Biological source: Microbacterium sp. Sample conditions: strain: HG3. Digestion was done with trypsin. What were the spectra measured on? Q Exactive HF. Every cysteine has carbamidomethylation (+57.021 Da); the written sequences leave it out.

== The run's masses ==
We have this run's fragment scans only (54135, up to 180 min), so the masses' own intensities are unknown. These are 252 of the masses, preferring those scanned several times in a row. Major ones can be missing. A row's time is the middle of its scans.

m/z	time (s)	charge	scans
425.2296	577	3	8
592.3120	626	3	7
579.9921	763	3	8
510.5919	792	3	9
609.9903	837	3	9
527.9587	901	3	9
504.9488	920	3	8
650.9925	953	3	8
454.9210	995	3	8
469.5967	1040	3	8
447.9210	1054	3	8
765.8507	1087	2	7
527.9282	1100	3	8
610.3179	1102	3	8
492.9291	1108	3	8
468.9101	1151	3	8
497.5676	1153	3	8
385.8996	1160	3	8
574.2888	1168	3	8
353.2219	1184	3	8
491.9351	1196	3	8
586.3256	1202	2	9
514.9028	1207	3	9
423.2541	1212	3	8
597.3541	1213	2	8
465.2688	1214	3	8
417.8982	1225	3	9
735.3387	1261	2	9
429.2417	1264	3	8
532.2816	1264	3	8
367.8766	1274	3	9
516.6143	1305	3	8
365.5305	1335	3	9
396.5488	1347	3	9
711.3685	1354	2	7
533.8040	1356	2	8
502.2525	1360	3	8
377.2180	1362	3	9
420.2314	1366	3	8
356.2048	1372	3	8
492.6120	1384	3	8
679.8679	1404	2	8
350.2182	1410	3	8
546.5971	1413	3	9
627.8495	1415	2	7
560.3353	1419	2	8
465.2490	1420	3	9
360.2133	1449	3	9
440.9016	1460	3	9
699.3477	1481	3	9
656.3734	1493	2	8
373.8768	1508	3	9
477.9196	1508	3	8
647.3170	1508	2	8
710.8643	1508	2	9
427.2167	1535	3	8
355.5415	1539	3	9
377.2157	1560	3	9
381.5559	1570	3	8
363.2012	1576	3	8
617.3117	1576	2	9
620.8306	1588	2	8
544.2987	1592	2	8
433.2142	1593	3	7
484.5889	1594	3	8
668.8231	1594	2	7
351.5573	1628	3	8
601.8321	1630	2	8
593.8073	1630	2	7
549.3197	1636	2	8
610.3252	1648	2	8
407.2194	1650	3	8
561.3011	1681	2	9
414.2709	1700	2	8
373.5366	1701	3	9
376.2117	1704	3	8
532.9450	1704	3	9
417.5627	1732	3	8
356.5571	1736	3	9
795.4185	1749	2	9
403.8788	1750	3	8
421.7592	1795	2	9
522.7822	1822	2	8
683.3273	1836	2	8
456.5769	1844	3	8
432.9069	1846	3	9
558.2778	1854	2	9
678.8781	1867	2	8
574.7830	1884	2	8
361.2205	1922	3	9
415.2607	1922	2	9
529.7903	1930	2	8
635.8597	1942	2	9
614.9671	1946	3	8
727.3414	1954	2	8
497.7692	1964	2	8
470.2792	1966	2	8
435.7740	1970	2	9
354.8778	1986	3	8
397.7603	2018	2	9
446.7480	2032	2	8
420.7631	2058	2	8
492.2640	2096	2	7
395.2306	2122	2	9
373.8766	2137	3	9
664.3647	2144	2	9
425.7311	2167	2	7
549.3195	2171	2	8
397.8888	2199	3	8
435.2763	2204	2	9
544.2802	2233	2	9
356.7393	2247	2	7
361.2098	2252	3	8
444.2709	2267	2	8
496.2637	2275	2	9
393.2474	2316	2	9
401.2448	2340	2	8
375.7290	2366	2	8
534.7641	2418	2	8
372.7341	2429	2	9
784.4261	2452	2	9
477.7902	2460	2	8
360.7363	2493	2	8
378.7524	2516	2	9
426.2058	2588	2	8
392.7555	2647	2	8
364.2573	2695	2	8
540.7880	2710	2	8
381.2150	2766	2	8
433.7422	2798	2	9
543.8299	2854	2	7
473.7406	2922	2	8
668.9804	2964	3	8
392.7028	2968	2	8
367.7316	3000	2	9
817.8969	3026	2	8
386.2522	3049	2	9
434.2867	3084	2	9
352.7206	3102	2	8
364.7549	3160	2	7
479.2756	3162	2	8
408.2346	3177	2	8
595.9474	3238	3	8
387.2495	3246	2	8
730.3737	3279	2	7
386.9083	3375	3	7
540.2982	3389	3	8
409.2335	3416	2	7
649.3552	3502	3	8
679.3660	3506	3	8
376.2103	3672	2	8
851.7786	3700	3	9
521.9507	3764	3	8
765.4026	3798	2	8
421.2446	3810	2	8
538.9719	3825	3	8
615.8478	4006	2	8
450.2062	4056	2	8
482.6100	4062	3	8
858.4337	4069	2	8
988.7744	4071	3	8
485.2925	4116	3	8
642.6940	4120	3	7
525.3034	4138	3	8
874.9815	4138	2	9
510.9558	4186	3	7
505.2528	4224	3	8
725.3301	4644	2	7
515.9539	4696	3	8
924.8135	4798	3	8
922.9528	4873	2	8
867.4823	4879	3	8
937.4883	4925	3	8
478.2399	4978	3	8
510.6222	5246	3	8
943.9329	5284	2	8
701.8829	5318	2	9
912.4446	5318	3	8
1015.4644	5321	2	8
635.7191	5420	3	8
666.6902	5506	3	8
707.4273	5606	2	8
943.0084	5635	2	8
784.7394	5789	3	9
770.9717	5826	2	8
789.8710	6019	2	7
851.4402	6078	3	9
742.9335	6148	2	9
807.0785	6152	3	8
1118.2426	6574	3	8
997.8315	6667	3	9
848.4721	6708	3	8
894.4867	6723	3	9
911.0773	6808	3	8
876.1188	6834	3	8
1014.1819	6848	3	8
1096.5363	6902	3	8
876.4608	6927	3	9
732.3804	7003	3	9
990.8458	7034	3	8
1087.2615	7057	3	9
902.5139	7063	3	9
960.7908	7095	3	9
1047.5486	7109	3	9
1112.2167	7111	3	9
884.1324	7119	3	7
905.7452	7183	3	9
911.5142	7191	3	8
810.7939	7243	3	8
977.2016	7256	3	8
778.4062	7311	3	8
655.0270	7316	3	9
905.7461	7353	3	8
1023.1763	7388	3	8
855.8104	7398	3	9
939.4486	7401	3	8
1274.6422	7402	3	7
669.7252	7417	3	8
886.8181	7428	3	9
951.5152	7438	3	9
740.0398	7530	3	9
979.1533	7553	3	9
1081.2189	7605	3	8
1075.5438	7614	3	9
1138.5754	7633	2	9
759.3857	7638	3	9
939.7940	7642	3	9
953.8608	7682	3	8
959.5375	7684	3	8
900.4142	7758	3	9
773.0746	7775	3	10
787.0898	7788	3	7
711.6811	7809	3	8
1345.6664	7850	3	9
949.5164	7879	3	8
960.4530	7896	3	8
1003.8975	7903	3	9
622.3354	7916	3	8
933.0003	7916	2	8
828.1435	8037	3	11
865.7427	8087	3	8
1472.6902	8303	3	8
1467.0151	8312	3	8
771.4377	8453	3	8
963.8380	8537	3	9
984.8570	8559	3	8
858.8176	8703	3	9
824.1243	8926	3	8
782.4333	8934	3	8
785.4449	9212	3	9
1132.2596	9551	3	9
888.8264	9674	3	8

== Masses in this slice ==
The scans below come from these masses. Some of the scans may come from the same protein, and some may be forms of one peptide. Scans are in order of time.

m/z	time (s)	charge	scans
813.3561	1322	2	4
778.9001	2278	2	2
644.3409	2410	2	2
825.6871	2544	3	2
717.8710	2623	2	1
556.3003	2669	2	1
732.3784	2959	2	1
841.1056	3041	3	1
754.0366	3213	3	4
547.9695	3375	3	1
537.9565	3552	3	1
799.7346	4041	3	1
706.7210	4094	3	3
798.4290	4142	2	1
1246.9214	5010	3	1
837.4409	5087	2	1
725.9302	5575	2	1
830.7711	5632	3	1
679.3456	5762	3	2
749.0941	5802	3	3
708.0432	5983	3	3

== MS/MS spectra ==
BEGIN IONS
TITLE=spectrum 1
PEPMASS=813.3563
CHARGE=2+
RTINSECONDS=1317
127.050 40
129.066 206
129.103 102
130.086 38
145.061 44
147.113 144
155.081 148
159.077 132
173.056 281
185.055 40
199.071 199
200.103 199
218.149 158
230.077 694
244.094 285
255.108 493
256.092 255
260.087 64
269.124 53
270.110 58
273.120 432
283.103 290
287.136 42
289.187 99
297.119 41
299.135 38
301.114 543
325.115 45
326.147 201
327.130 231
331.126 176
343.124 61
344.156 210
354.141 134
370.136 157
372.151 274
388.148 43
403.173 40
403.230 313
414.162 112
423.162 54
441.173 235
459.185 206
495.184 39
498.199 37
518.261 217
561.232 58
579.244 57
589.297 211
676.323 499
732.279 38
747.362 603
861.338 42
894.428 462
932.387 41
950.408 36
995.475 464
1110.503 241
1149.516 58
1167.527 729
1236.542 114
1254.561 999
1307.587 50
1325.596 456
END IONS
Proposed peptide: GDGAASGDTFASADNAAK (high, 99%)
Assigned peaks:
int. GA 129.066
y1-H2O 129.103
y1-NH3 130.086
a2 145.061
y1 147.113
int. AS 159.077
b2 173.056
int. GAA 200.103
y2 218.149
b3 230.077
int. DGA 244.094
int. SGD 260.087
a4 273.120
b4-H2O 283.103
int. GAAS 287.136
y3 289.187
b4 301.114
int. ASGD 331.126
a5 344.156
b5-H2O 354.141
b5 372.151
int. SADN 388.148
y4 403.230
b6-H2O 441.173
b6 459.185
b7-H2O 498.199
y5 518.261
y6 589.297
y7 676.323
b9 732.279
y8 747.362
b10-H2O 861.338
y9 894.428
y10 995.475
y11 1110.503
y12-H2O 1149.516
y12 1167.527
y13-H2O 1236.542
y13 1254.561
y14-H2O 1307.587
y14 1325.596

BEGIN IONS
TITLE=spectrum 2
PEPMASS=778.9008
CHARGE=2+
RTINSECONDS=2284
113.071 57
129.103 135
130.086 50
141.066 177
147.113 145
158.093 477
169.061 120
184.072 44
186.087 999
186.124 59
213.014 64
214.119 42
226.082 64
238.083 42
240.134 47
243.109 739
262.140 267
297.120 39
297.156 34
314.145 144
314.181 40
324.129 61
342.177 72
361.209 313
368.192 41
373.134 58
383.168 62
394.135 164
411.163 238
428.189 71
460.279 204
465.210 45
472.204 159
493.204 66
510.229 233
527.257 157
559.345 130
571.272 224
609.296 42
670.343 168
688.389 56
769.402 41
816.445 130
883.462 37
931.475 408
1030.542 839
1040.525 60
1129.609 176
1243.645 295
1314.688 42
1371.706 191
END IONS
Proposed peptide: NAGANVVDQEVVVDK (high, 99%)
Assigned peaks:
y1-H2O 129.103
y1-NH3 130.086
y1 147.113
a2 158.093
b2-NH3 169.061
b2 186.087
int. NV-CO 186.124
int. NV 214.119
b3-NH3 226.082
b3 243.109
y2 262.140
b4-NH3 297.120
b4 314.145
int. GANV 342.177
y3 361.209
int. DQE 373.134
b5-NH3 411.163
b5 428.189
y4 460.279
int. VDQE 472.204
b6-NH3 510.229
b6 527.257
y5 559.345
b7-NH3 609.296
y6 688.389
y7 816.445
y8 931.475
y9 1030.542
y10 1129.609
y11 1243.645
y12 1314.688
y13 1371.706

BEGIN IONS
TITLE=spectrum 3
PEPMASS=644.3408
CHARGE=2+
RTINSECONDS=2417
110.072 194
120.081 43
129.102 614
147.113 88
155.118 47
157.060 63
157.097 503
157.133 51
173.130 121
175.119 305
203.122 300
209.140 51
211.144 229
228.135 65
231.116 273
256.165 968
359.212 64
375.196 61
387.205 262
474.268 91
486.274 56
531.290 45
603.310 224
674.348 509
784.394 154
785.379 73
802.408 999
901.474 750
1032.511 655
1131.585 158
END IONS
Proposed peptide: GVVMVQAEVAER (high, 99%)
Assigned peaks:
a2 129.102
b2 157.097
y1 175.119
int. VM-CO 203.122
int. VQ 228.135
int. VM 231.116
b3 256.165
a4 359.212
y3 375.196
b4 387.205
y4 474.268
b5 486.274
y5 603.310
y6 674.348
y7-H2O 784.394
y7-NH3 785.379
y7 802.408
y8 901.474
y9 1032.511
y10 1131.585

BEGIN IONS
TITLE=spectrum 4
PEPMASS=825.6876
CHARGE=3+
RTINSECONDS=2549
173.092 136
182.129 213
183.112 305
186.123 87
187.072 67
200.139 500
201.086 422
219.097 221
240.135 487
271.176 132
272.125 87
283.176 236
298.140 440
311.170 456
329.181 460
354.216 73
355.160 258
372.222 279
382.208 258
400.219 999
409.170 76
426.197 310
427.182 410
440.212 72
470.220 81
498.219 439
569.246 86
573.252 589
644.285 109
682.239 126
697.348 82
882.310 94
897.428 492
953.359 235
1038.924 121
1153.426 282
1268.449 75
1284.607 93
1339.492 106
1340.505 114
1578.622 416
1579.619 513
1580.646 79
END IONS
Proposed peptide: KAEAPAEEAPAAADAEAAEAPAADAE + a calcium ion in place of two protons (+37.947 Da) (site open) (fairly high, 90%)
Assigned peaks:
b2-H2O 182.129
b2-NH3 183.112
int. AD 187.072
b2 200.139
y2-H2O 201.086
y2 219.097
b5-H2O++ 240.135
int. AEA 272.125
int. EAP 298.140
b3-H2O 311.170
b3 329.181
int. PAAD 355.160
a4 372.222
b4-H2O 382.208
b4 400.219
int. PAAAD 426.197
int. PAEE 427.182
b9-H2O++ 440.212
int. PAEEA 498.219
y6 573.252
y7 644.285
b7 697.348
y9 882.310
b9 897.428
y10 953.359
y12 1153.426
y13 1268.449
y14 1339.492
y14 isotope 1340.505
y17 1578.622
y17 isotope 1579.619

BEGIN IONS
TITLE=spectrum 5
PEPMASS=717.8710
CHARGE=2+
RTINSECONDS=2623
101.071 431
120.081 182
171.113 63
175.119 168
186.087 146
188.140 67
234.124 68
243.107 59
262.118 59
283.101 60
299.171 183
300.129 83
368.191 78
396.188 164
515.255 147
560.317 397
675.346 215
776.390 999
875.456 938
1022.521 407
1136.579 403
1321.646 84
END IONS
Proposed peptide: LGQNFVTDANTVR (high, 99%)
Assigned peaks:
imm Q 101.071
imm F 120.081
b2 171.113
y1 175.119
int. GQ 186.087
int. NF-CO 234.124
int. QN 243.107
int. NF 262.118
b3 299.171
int. GQN 300.129
b4-NH3 396.188
y5 560.317
y6 675.346
y7 776.390
y8 875.456
y9 1022.521
y12 1321.646

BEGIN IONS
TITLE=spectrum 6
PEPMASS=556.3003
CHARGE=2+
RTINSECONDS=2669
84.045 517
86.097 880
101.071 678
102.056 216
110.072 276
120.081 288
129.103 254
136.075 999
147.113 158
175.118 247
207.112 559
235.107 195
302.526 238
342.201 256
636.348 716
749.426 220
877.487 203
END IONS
Proposed peptide: AYQLYLQGR (high, 99%)
Assigned peaks:
imm Q-NH3 84.045
imm L/I 86.097
imm Q 101.071
imm Y 136.075
y1 175.118
a2 207.112
b2 235.107
y5 636.348
y6 749.426
y7 877.487

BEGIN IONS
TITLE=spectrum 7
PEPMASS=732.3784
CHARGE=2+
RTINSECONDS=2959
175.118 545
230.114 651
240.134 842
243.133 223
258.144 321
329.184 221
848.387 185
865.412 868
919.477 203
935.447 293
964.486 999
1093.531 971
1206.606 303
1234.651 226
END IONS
Proposed peptide: ASVLEVQNADYVR (fairly high, 90%)
Assigned peaks:
y1 175.118
b3-H2O 240.134
int. LE 243.133
b3 258.144
y7-NH3 848.387
y7 865.412
y8 964.486
y9 1093.531
y10 1206.606

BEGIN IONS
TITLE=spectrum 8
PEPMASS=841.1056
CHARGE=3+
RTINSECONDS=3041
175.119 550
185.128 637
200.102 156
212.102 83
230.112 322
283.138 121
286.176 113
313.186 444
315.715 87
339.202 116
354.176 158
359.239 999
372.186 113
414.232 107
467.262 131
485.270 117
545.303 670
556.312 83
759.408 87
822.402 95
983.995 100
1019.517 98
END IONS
Proposed peptide: LAQTAAEHGVEADRLTVVDADALR (fairly high, 90%)
Assigned peaks:
y1 175.119
b2 185.128
int. AQ 200.102
int. QT-H2O 212.102
int. QT 230.112
b3 313.186
y3 359.239
int. AQTA 372.186
b4 414.232
b5-H2O 467.262
b5 485.270
y5 545.303
b6 556.312
b8 822.402

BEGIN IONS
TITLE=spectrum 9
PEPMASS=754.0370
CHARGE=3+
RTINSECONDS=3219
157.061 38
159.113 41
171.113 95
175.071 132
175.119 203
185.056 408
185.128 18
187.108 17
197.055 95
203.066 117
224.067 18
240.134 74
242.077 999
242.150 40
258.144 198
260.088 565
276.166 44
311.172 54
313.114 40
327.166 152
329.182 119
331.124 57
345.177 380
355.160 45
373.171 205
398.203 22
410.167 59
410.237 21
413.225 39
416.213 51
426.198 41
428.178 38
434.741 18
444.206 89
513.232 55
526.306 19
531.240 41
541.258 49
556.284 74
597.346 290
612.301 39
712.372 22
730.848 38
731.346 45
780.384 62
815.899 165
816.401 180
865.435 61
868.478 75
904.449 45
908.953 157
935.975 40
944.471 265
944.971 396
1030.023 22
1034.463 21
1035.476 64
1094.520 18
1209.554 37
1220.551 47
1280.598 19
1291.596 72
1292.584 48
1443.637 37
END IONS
Proposed peptide: DSGIASVAVYADQDRDALHTR (high, 99%)
Assigned peaks:
int. SV-CO 159.113
int. GI 171.113
a2 175.071
y1 175.119
b2-H2O 185.056
int. IA 185.128
int. SV 187.108
b2 203.066
int. SGI-H2O 240.134
b3-H2O 242.077
int. GIA 242.150
int. SGI 258.144
b3 260.088
y2 276.166
int. SGIA 329.182
a4 345.177
b4-H2O 355.160
b4 373.171
y3 413.225
a5 416.213
b5-H2O 426.198
y7++ 434.741
b5 444.206
b6-H2O 513.232
y4 526.306
b6 531.240
y9++ 556.284
y5 597.346
b7-H2O 612.301
y6 712.372
y12++ 730.848
y12++ isotope 731.346
y13++ 780.384
y14++ 815.899
y14++ isotope 816.401
y15++ 865.435
y7 868.478
y16++ 908.953
y17++ 944.471
y17++ isotope 944.971
y10-NH3 1209.554
y11-NH3 1280.598

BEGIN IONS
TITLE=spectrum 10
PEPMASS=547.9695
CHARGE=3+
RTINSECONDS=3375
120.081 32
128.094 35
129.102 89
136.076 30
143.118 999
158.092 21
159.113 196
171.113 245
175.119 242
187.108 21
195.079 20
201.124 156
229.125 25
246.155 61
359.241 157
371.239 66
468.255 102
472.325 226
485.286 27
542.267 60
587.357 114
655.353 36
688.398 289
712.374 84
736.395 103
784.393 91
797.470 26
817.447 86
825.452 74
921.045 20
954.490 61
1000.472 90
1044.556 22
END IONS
Proposed peptide: AVGDRVNLETDILAR (high, 99%)
Assigned peaks:
a2 143.118
y1-NH3 158.092
b2 171.113
y1 175.119
y2-NH3 229.125
y2 246.155
y3 359.241
y4 472.325
y5 587.357
y6 688.398
b7 712.374
y13++ 736.395
y7 817.447
b8 825.452
b9 954.490
y9 1044.556

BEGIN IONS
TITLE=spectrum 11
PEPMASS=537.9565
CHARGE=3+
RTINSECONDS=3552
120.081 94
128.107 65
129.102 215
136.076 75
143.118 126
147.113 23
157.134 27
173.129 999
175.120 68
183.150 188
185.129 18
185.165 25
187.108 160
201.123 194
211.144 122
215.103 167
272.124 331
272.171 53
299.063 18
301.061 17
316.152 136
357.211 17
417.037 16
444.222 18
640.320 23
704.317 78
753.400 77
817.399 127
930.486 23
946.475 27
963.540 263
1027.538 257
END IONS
Proposed peptide: TVDVGIPILSM[Oxidation]HSAR (high, 99%)
Assigned peaks:
a2 173.129
y1 175.120
int. IP-CO 183.150
int. VD-CO 187.108
b2 201.123
int. IP 211.144
int. VD 215.103
int. DVG 272.124
b3 316.152
y6-CH4SO 640.320
y6 704.317
y7-CH4SO 753.400
y7 817.399
y8 930.486
y9-CH4SO 963.540
y9 1027.538

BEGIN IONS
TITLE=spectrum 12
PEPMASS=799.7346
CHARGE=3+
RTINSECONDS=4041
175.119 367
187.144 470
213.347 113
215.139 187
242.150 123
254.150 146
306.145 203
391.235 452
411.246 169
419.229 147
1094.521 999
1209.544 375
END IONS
Proposed peptide: ITGFIQAANSALDPAEQEEHVR picked at isotope +1 (fairly high, 85%) / none of these (very low, 15%)
Assigned peaks:
y1 175.119
a2 187.144
b2 215.139
int. IQ 242.150
b3-H2O 254.150
int. TGF 306.145
a4 391.235
y3 411.246
b4 419.229
y9 1094.521
y10 1209.544

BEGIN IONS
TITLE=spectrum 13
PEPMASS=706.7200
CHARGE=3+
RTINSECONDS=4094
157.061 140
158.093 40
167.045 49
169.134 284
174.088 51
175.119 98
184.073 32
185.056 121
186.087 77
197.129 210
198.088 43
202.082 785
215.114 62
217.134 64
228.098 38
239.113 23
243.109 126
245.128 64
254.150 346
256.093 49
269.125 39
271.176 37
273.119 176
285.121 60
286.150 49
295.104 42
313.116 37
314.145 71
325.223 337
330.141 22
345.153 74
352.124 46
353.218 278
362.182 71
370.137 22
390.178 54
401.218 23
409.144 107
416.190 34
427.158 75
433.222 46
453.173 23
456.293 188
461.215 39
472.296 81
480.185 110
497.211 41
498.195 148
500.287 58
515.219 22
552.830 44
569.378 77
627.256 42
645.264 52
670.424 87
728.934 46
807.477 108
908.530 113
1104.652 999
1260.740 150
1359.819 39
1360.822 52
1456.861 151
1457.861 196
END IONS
Proposed peptide: SNAGGGAFPVGVPVTHTIPALR (high, 99%)
Assigned peaks:
y1-NH3 158.093
int. PV-CO 169.134
a2 174.088
y1 175.119
b2-H2O 184.073
b2-NH3 185.056
int. NA 186.087
int. PV 197.129
b2 202.082
int. FP-CO 217.134
int. TH 239.113
int. NAG 243.109
int. FP 245.128
int. PVG 254.150
b3-NH3 256.093
y2-NH3 271.176
b3 273.119
b4-NH3 313.116
b4 330.141
int. PVGV 353.218
b5-NH3 370.137
int. FPVG 401.218
b6-NH3 427.158
y4 456.293
b7-H2O 497.211
b7-NH3 498.195
b7 515.219
y10++ 552.830
y5 569.378
b8-NH3 645.264
y6 670.424
y14++ 728.934
y7 807.477
y8 908.530
y10 1104.652
y12 1260.740
y13 1359.819
y13 isotope 1360.822
y14 1456.861
y14 isotope 1457.861

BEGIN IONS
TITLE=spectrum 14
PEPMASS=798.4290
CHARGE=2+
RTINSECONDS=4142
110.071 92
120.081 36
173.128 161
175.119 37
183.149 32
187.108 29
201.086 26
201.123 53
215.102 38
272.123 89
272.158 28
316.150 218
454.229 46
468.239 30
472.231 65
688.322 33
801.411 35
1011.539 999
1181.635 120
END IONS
Compared with scan 11, this peptide measures about 16.00 Da lighter. Recurring here: scan 11's b2, b3 and y1. Shifted by that mass: scan 11's y6 to 688.322, y7 to 801.411, y9 to 1011.539.
Proposed peptide: TVDVGIPILSMHSAR (high, 99%)
Assigned peaks:
imm H 110.071
a2 173.128
y1 175.119
int. VD-CO 187.108
b2 201.123
int. VD 215.102
int. DVG 272.123
b3 316.150
b5-H2O 454.229
b5 472.231
y6 688.322
y7 801.411
y9 1011.539
y11 1181.635

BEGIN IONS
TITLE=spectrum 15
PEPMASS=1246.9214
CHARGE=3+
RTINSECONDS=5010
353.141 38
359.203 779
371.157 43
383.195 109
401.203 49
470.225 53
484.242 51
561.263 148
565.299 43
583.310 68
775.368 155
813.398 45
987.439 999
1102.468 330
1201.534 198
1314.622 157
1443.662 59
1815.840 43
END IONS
Proposed peptide: LGTETVTEQQQVTADVSHEEIELVDPDVDSDPSR (fairly high, 90%)
Assigned peaks:
y3 359.203
b4-H2O 383.195
b4 401.203
b5-H2O 484.242
y5 561.263
b6-H2O 583.310
b8-H2O 813.398
y9 987.439
y10 1102.468
y11 1201.534
y12 1314.622
y13 1443.662

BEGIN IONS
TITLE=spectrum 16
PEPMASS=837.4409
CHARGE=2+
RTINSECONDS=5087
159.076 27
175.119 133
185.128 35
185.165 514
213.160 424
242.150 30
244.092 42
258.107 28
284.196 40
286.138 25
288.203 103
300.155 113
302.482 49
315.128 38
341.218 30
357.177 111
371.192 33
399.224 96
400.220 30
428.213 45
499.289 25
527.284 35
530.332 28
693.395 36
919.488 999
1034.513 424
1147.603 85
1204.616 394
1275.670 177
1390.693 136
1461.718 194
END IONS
Proposed peptide: VLADAGIDPEYLELR (high, 99%)
Assigned peaks:
y1 175.119
int. LA 185.128
a2 185.165
b2 213.160
int. AGI 242.150
int. DAG 244.092
int. ADA 258.107
b3 284.196
int. GID 286.138
y2 288.203
int. LAD 300.155
int. ADAG 315.128
int. DAGI 357.177
int. LADA 371.192
b4 399.224
y3-NH3 400.220
a6 499.289
b6 527.284
y4 530.332
y5 693.395
y7 919.488
y8 1034.513
y9 1147.603
y10 1204.616
y11 1275.670
y12 1390.693
y13 1461.718

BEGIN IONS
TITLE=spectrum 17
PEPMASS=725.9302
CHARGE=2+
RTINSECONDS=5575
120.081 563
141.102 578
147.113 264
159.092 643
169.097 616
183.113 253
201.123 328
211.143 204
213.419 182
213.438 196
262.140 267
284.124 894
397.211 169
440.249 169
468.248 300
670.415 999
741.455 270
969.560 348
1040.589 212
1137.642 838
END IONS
Proposed peptide: ISLPADLAPLVVDK (high, 99%)
Assigned peaks:
int. PA-CO 141.102
y1 147.113
int. PA 169.097
b2-H2O 183.113
b2 201.123
int. LP 211.143
y2 262.140
int. PAD 284.124
int. LPAD 397.211
int. PADLA 468.248
y6 670.415
y7 741.455
y9 969.560
y10 1040.589
y11 1137.642

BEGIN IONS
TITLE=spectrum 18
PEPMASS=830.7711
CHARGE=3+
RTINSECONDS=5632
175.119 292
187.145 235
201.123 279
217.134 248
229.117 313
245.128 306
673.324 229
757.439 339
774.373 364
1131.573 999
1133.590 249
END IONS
Proposed peptide: VELSSVSQTQVSLPFITADASGPR picked at isotope +1 (low, 60%) / none of these (low, 40%)
Assigned peaks:
y1 175.119
a2 201.123
int. PF-CO 217.134
b2 229.117
int. PF 245.128
y7 673.324
y8 774.373
y11 1131.573

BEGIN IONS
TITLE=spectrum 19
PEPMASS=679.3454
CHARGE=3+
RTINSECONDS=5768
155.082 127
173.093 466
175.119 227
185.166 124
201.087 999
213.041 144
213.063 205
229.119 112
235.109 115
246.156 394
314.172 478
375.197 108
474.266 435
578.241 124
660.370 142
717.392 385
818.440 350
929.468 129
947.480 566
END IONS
Proposed peptide: AEIVSFDDLVETGSVVEAR (high, 99%)
Assigned peaks:
a2 173.093
y1 175.119
b2 201.087
int. DL 229.119
int. SF 235.109
y2 246.156
b3 314.172
y3 375.197
y4 474.266
y6 660.370
y7 717.392
y8 818.440
y9-H2O 929.468
y9 947.480

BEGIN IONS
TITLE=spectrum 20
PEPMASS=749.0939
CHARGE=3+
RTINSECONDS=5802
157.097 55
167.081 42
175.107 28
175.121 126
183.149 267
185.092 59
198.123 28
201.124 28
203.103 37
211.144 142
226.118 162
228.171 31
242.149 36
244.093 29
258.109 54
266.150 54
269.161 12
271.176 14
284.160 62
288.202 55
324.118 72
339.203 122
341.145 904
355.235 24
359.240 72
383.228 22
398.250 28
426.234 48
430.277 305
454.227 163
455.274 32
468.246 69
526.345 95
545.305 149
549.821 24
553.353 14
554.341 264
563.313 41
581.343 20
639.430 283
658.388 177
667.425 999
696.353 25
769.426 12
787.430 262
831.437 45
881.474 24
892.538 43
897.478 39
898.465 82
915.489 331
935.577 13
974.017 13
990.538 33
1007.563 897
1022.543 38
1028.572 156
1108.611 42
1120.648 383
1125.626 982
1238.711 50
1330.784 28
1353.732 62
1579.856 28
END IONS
Proposed peptide: RGALGVLPQDLPLQELDAAIR (high, 99%)
Assigned peaks:
int. GV 157.097
y1 175.121
int. LP-CO 183.149
int. PQ-CO 198.123
int. LP 211.144
int. PQ 226.118
int. LQ 242.149
int. QD 244.093
int. QE 258.109
b6-NH3++ 269.161
y2-NH3 271.176
y2 288.202
int. LPQ 339.203
int. PQD 341.145
y3 359.240
b4 398.250
y4 430.277
int. LPQD 454.227
b5 455.274
int. PLQE 468.246
a6 526.345
y5 545.305
b6 554.341
y10++ 563.313
a7 639.430
y6 658.388
b7 667.425
int. PLQELD 696.353
y7-H2O 769.426
y7 787.430
b9 892.538
y8-H2O 897.478
y8-NH3 898.465
y8 915.489
b10-NH3 990.538
b10 1007.563
y9 1028.572
b11 1120.648
y10 1125.626
y11 1238.711
b13 1330.784
y12 1353.732

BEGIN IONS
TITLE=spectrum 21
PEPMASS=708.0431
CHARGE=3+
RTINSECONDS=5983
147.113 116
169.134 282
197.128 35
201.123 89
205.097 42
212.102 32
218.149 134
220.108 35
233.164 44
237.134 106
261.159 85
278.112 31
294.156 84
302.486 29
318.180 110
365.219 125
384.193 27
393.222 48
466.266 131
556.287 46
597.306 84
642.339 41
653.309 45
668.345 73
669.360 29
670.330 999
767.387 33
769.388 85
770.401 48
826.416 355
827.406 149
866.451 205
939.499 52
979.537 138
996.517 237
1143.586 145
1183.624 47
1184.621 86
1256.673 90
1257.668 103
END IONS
Proposed peptide: VHGVYNPVLFGLGTAMTFAK (high, 99%)
Assigned peaks:
y1 147.113
int. PV-CO 169.134
int. PV 197.128
y2-NH3 201.123
int. FG 205.097
int. NP 212.102
y2 218.149
int. LF-CO 233.164
b2 237.134
int. LF 261.159
int. YN 278.112
b3 294.156
int. LFG 318.180
y3 365.219
b7++ 384.193
b4 393.222
y4 466.266
b5 556.287
y5 597.306
a6 642.339
b6-NH3 653.309
y6 668.345
y13-H2O++ 669.360
b6 670.330
b7 767.387
y7 769.388
y8 826.416
b8 866.451
y9 939.499
b9 979.537
y10 996.517
y11 1143.586
b11 1183.624
y12 1256.673
y12 isotope 1257.668

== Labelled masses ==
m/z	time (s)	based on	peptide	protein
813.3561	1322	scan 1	GDGAASGDTFASADNAAK	-
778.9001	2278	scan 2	NAGANVVDQEVVVDK	-
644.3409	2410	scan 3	GVVMVQAEVAER	rsmA
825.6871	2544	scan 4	KAEAPAEEAPAAADAEAAEAPAADAE + a calcium ion in place of two protons (+37.947 Da) (site open)	-
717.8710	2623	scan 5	LGQNFVTDANTVR	rsmA
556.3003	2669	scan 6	AYQLYLQGR	-
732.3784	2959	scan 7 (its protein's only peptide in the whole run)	ASVLEVQNADYVR	Peptide ABC transporter permease (A0A147F016) (rests on one peptide)
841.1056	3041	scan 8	LAQTAAEHGVEADRLTVVDADALR	rsmA
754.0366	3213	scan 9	DSGIASVAVYADQDRDALHTR	-
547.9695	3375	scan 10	AVGDRVNLETDILAR	Riboflavin synthase (A0ACD4B2W3)
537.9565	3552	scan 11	TVDVGIPILSM[Oxidation]HSAR	M18 family aminopeptidase (A0ACD4B407)
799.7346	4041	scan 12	ITGFIQAANSALDPAEQEEHVR picked at isotope +1	-
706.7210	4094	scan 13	SNAGGGAFPVGVPVTHTIPALR	-
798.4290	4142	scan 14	TVDVGIPILSMHSAR	M18 family aminopeptidase (A0ACD4B407)
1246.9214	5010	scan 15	LGTETVTEQQQVTADVSHEEIELVDPDVDSDPSR	-
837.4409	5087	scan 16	VLADAGIDPEYLELR	-
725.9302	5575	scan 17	ISLPADLAPLVVDK	Riboflavin synthase (A0ACD4B2W3)
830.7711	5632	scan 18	VELSSVSQTQVSLPFITADASGPR picked at isotope +1 (uncertain)	-
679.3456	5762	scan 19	AEIVSFDDLVETGSVVEAR	-
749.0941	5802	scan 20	RGALGVLPQDLPLQELDAAIR	-
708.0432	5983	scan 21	VHGVYNPVLFGLGTAMTFAK	-

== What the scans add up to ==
- Scans 3, 5 and 8: 3 peptides of Ribosomal RNA small subunit methyltransferase A (rsmA, A0AAJ5SHP2, Microbacterium maritypicum). These scans cover residues 26-38, 86-109 and 146-157 of its 293 residues.
- Scans 10 and 17: 2 peptides of Riboflavin synthase (NMQ05_12350, A0ACD4B2W3, Microbacterium maritypicum). These scans cover residues 122-135 and 178-192 of its 209 residues.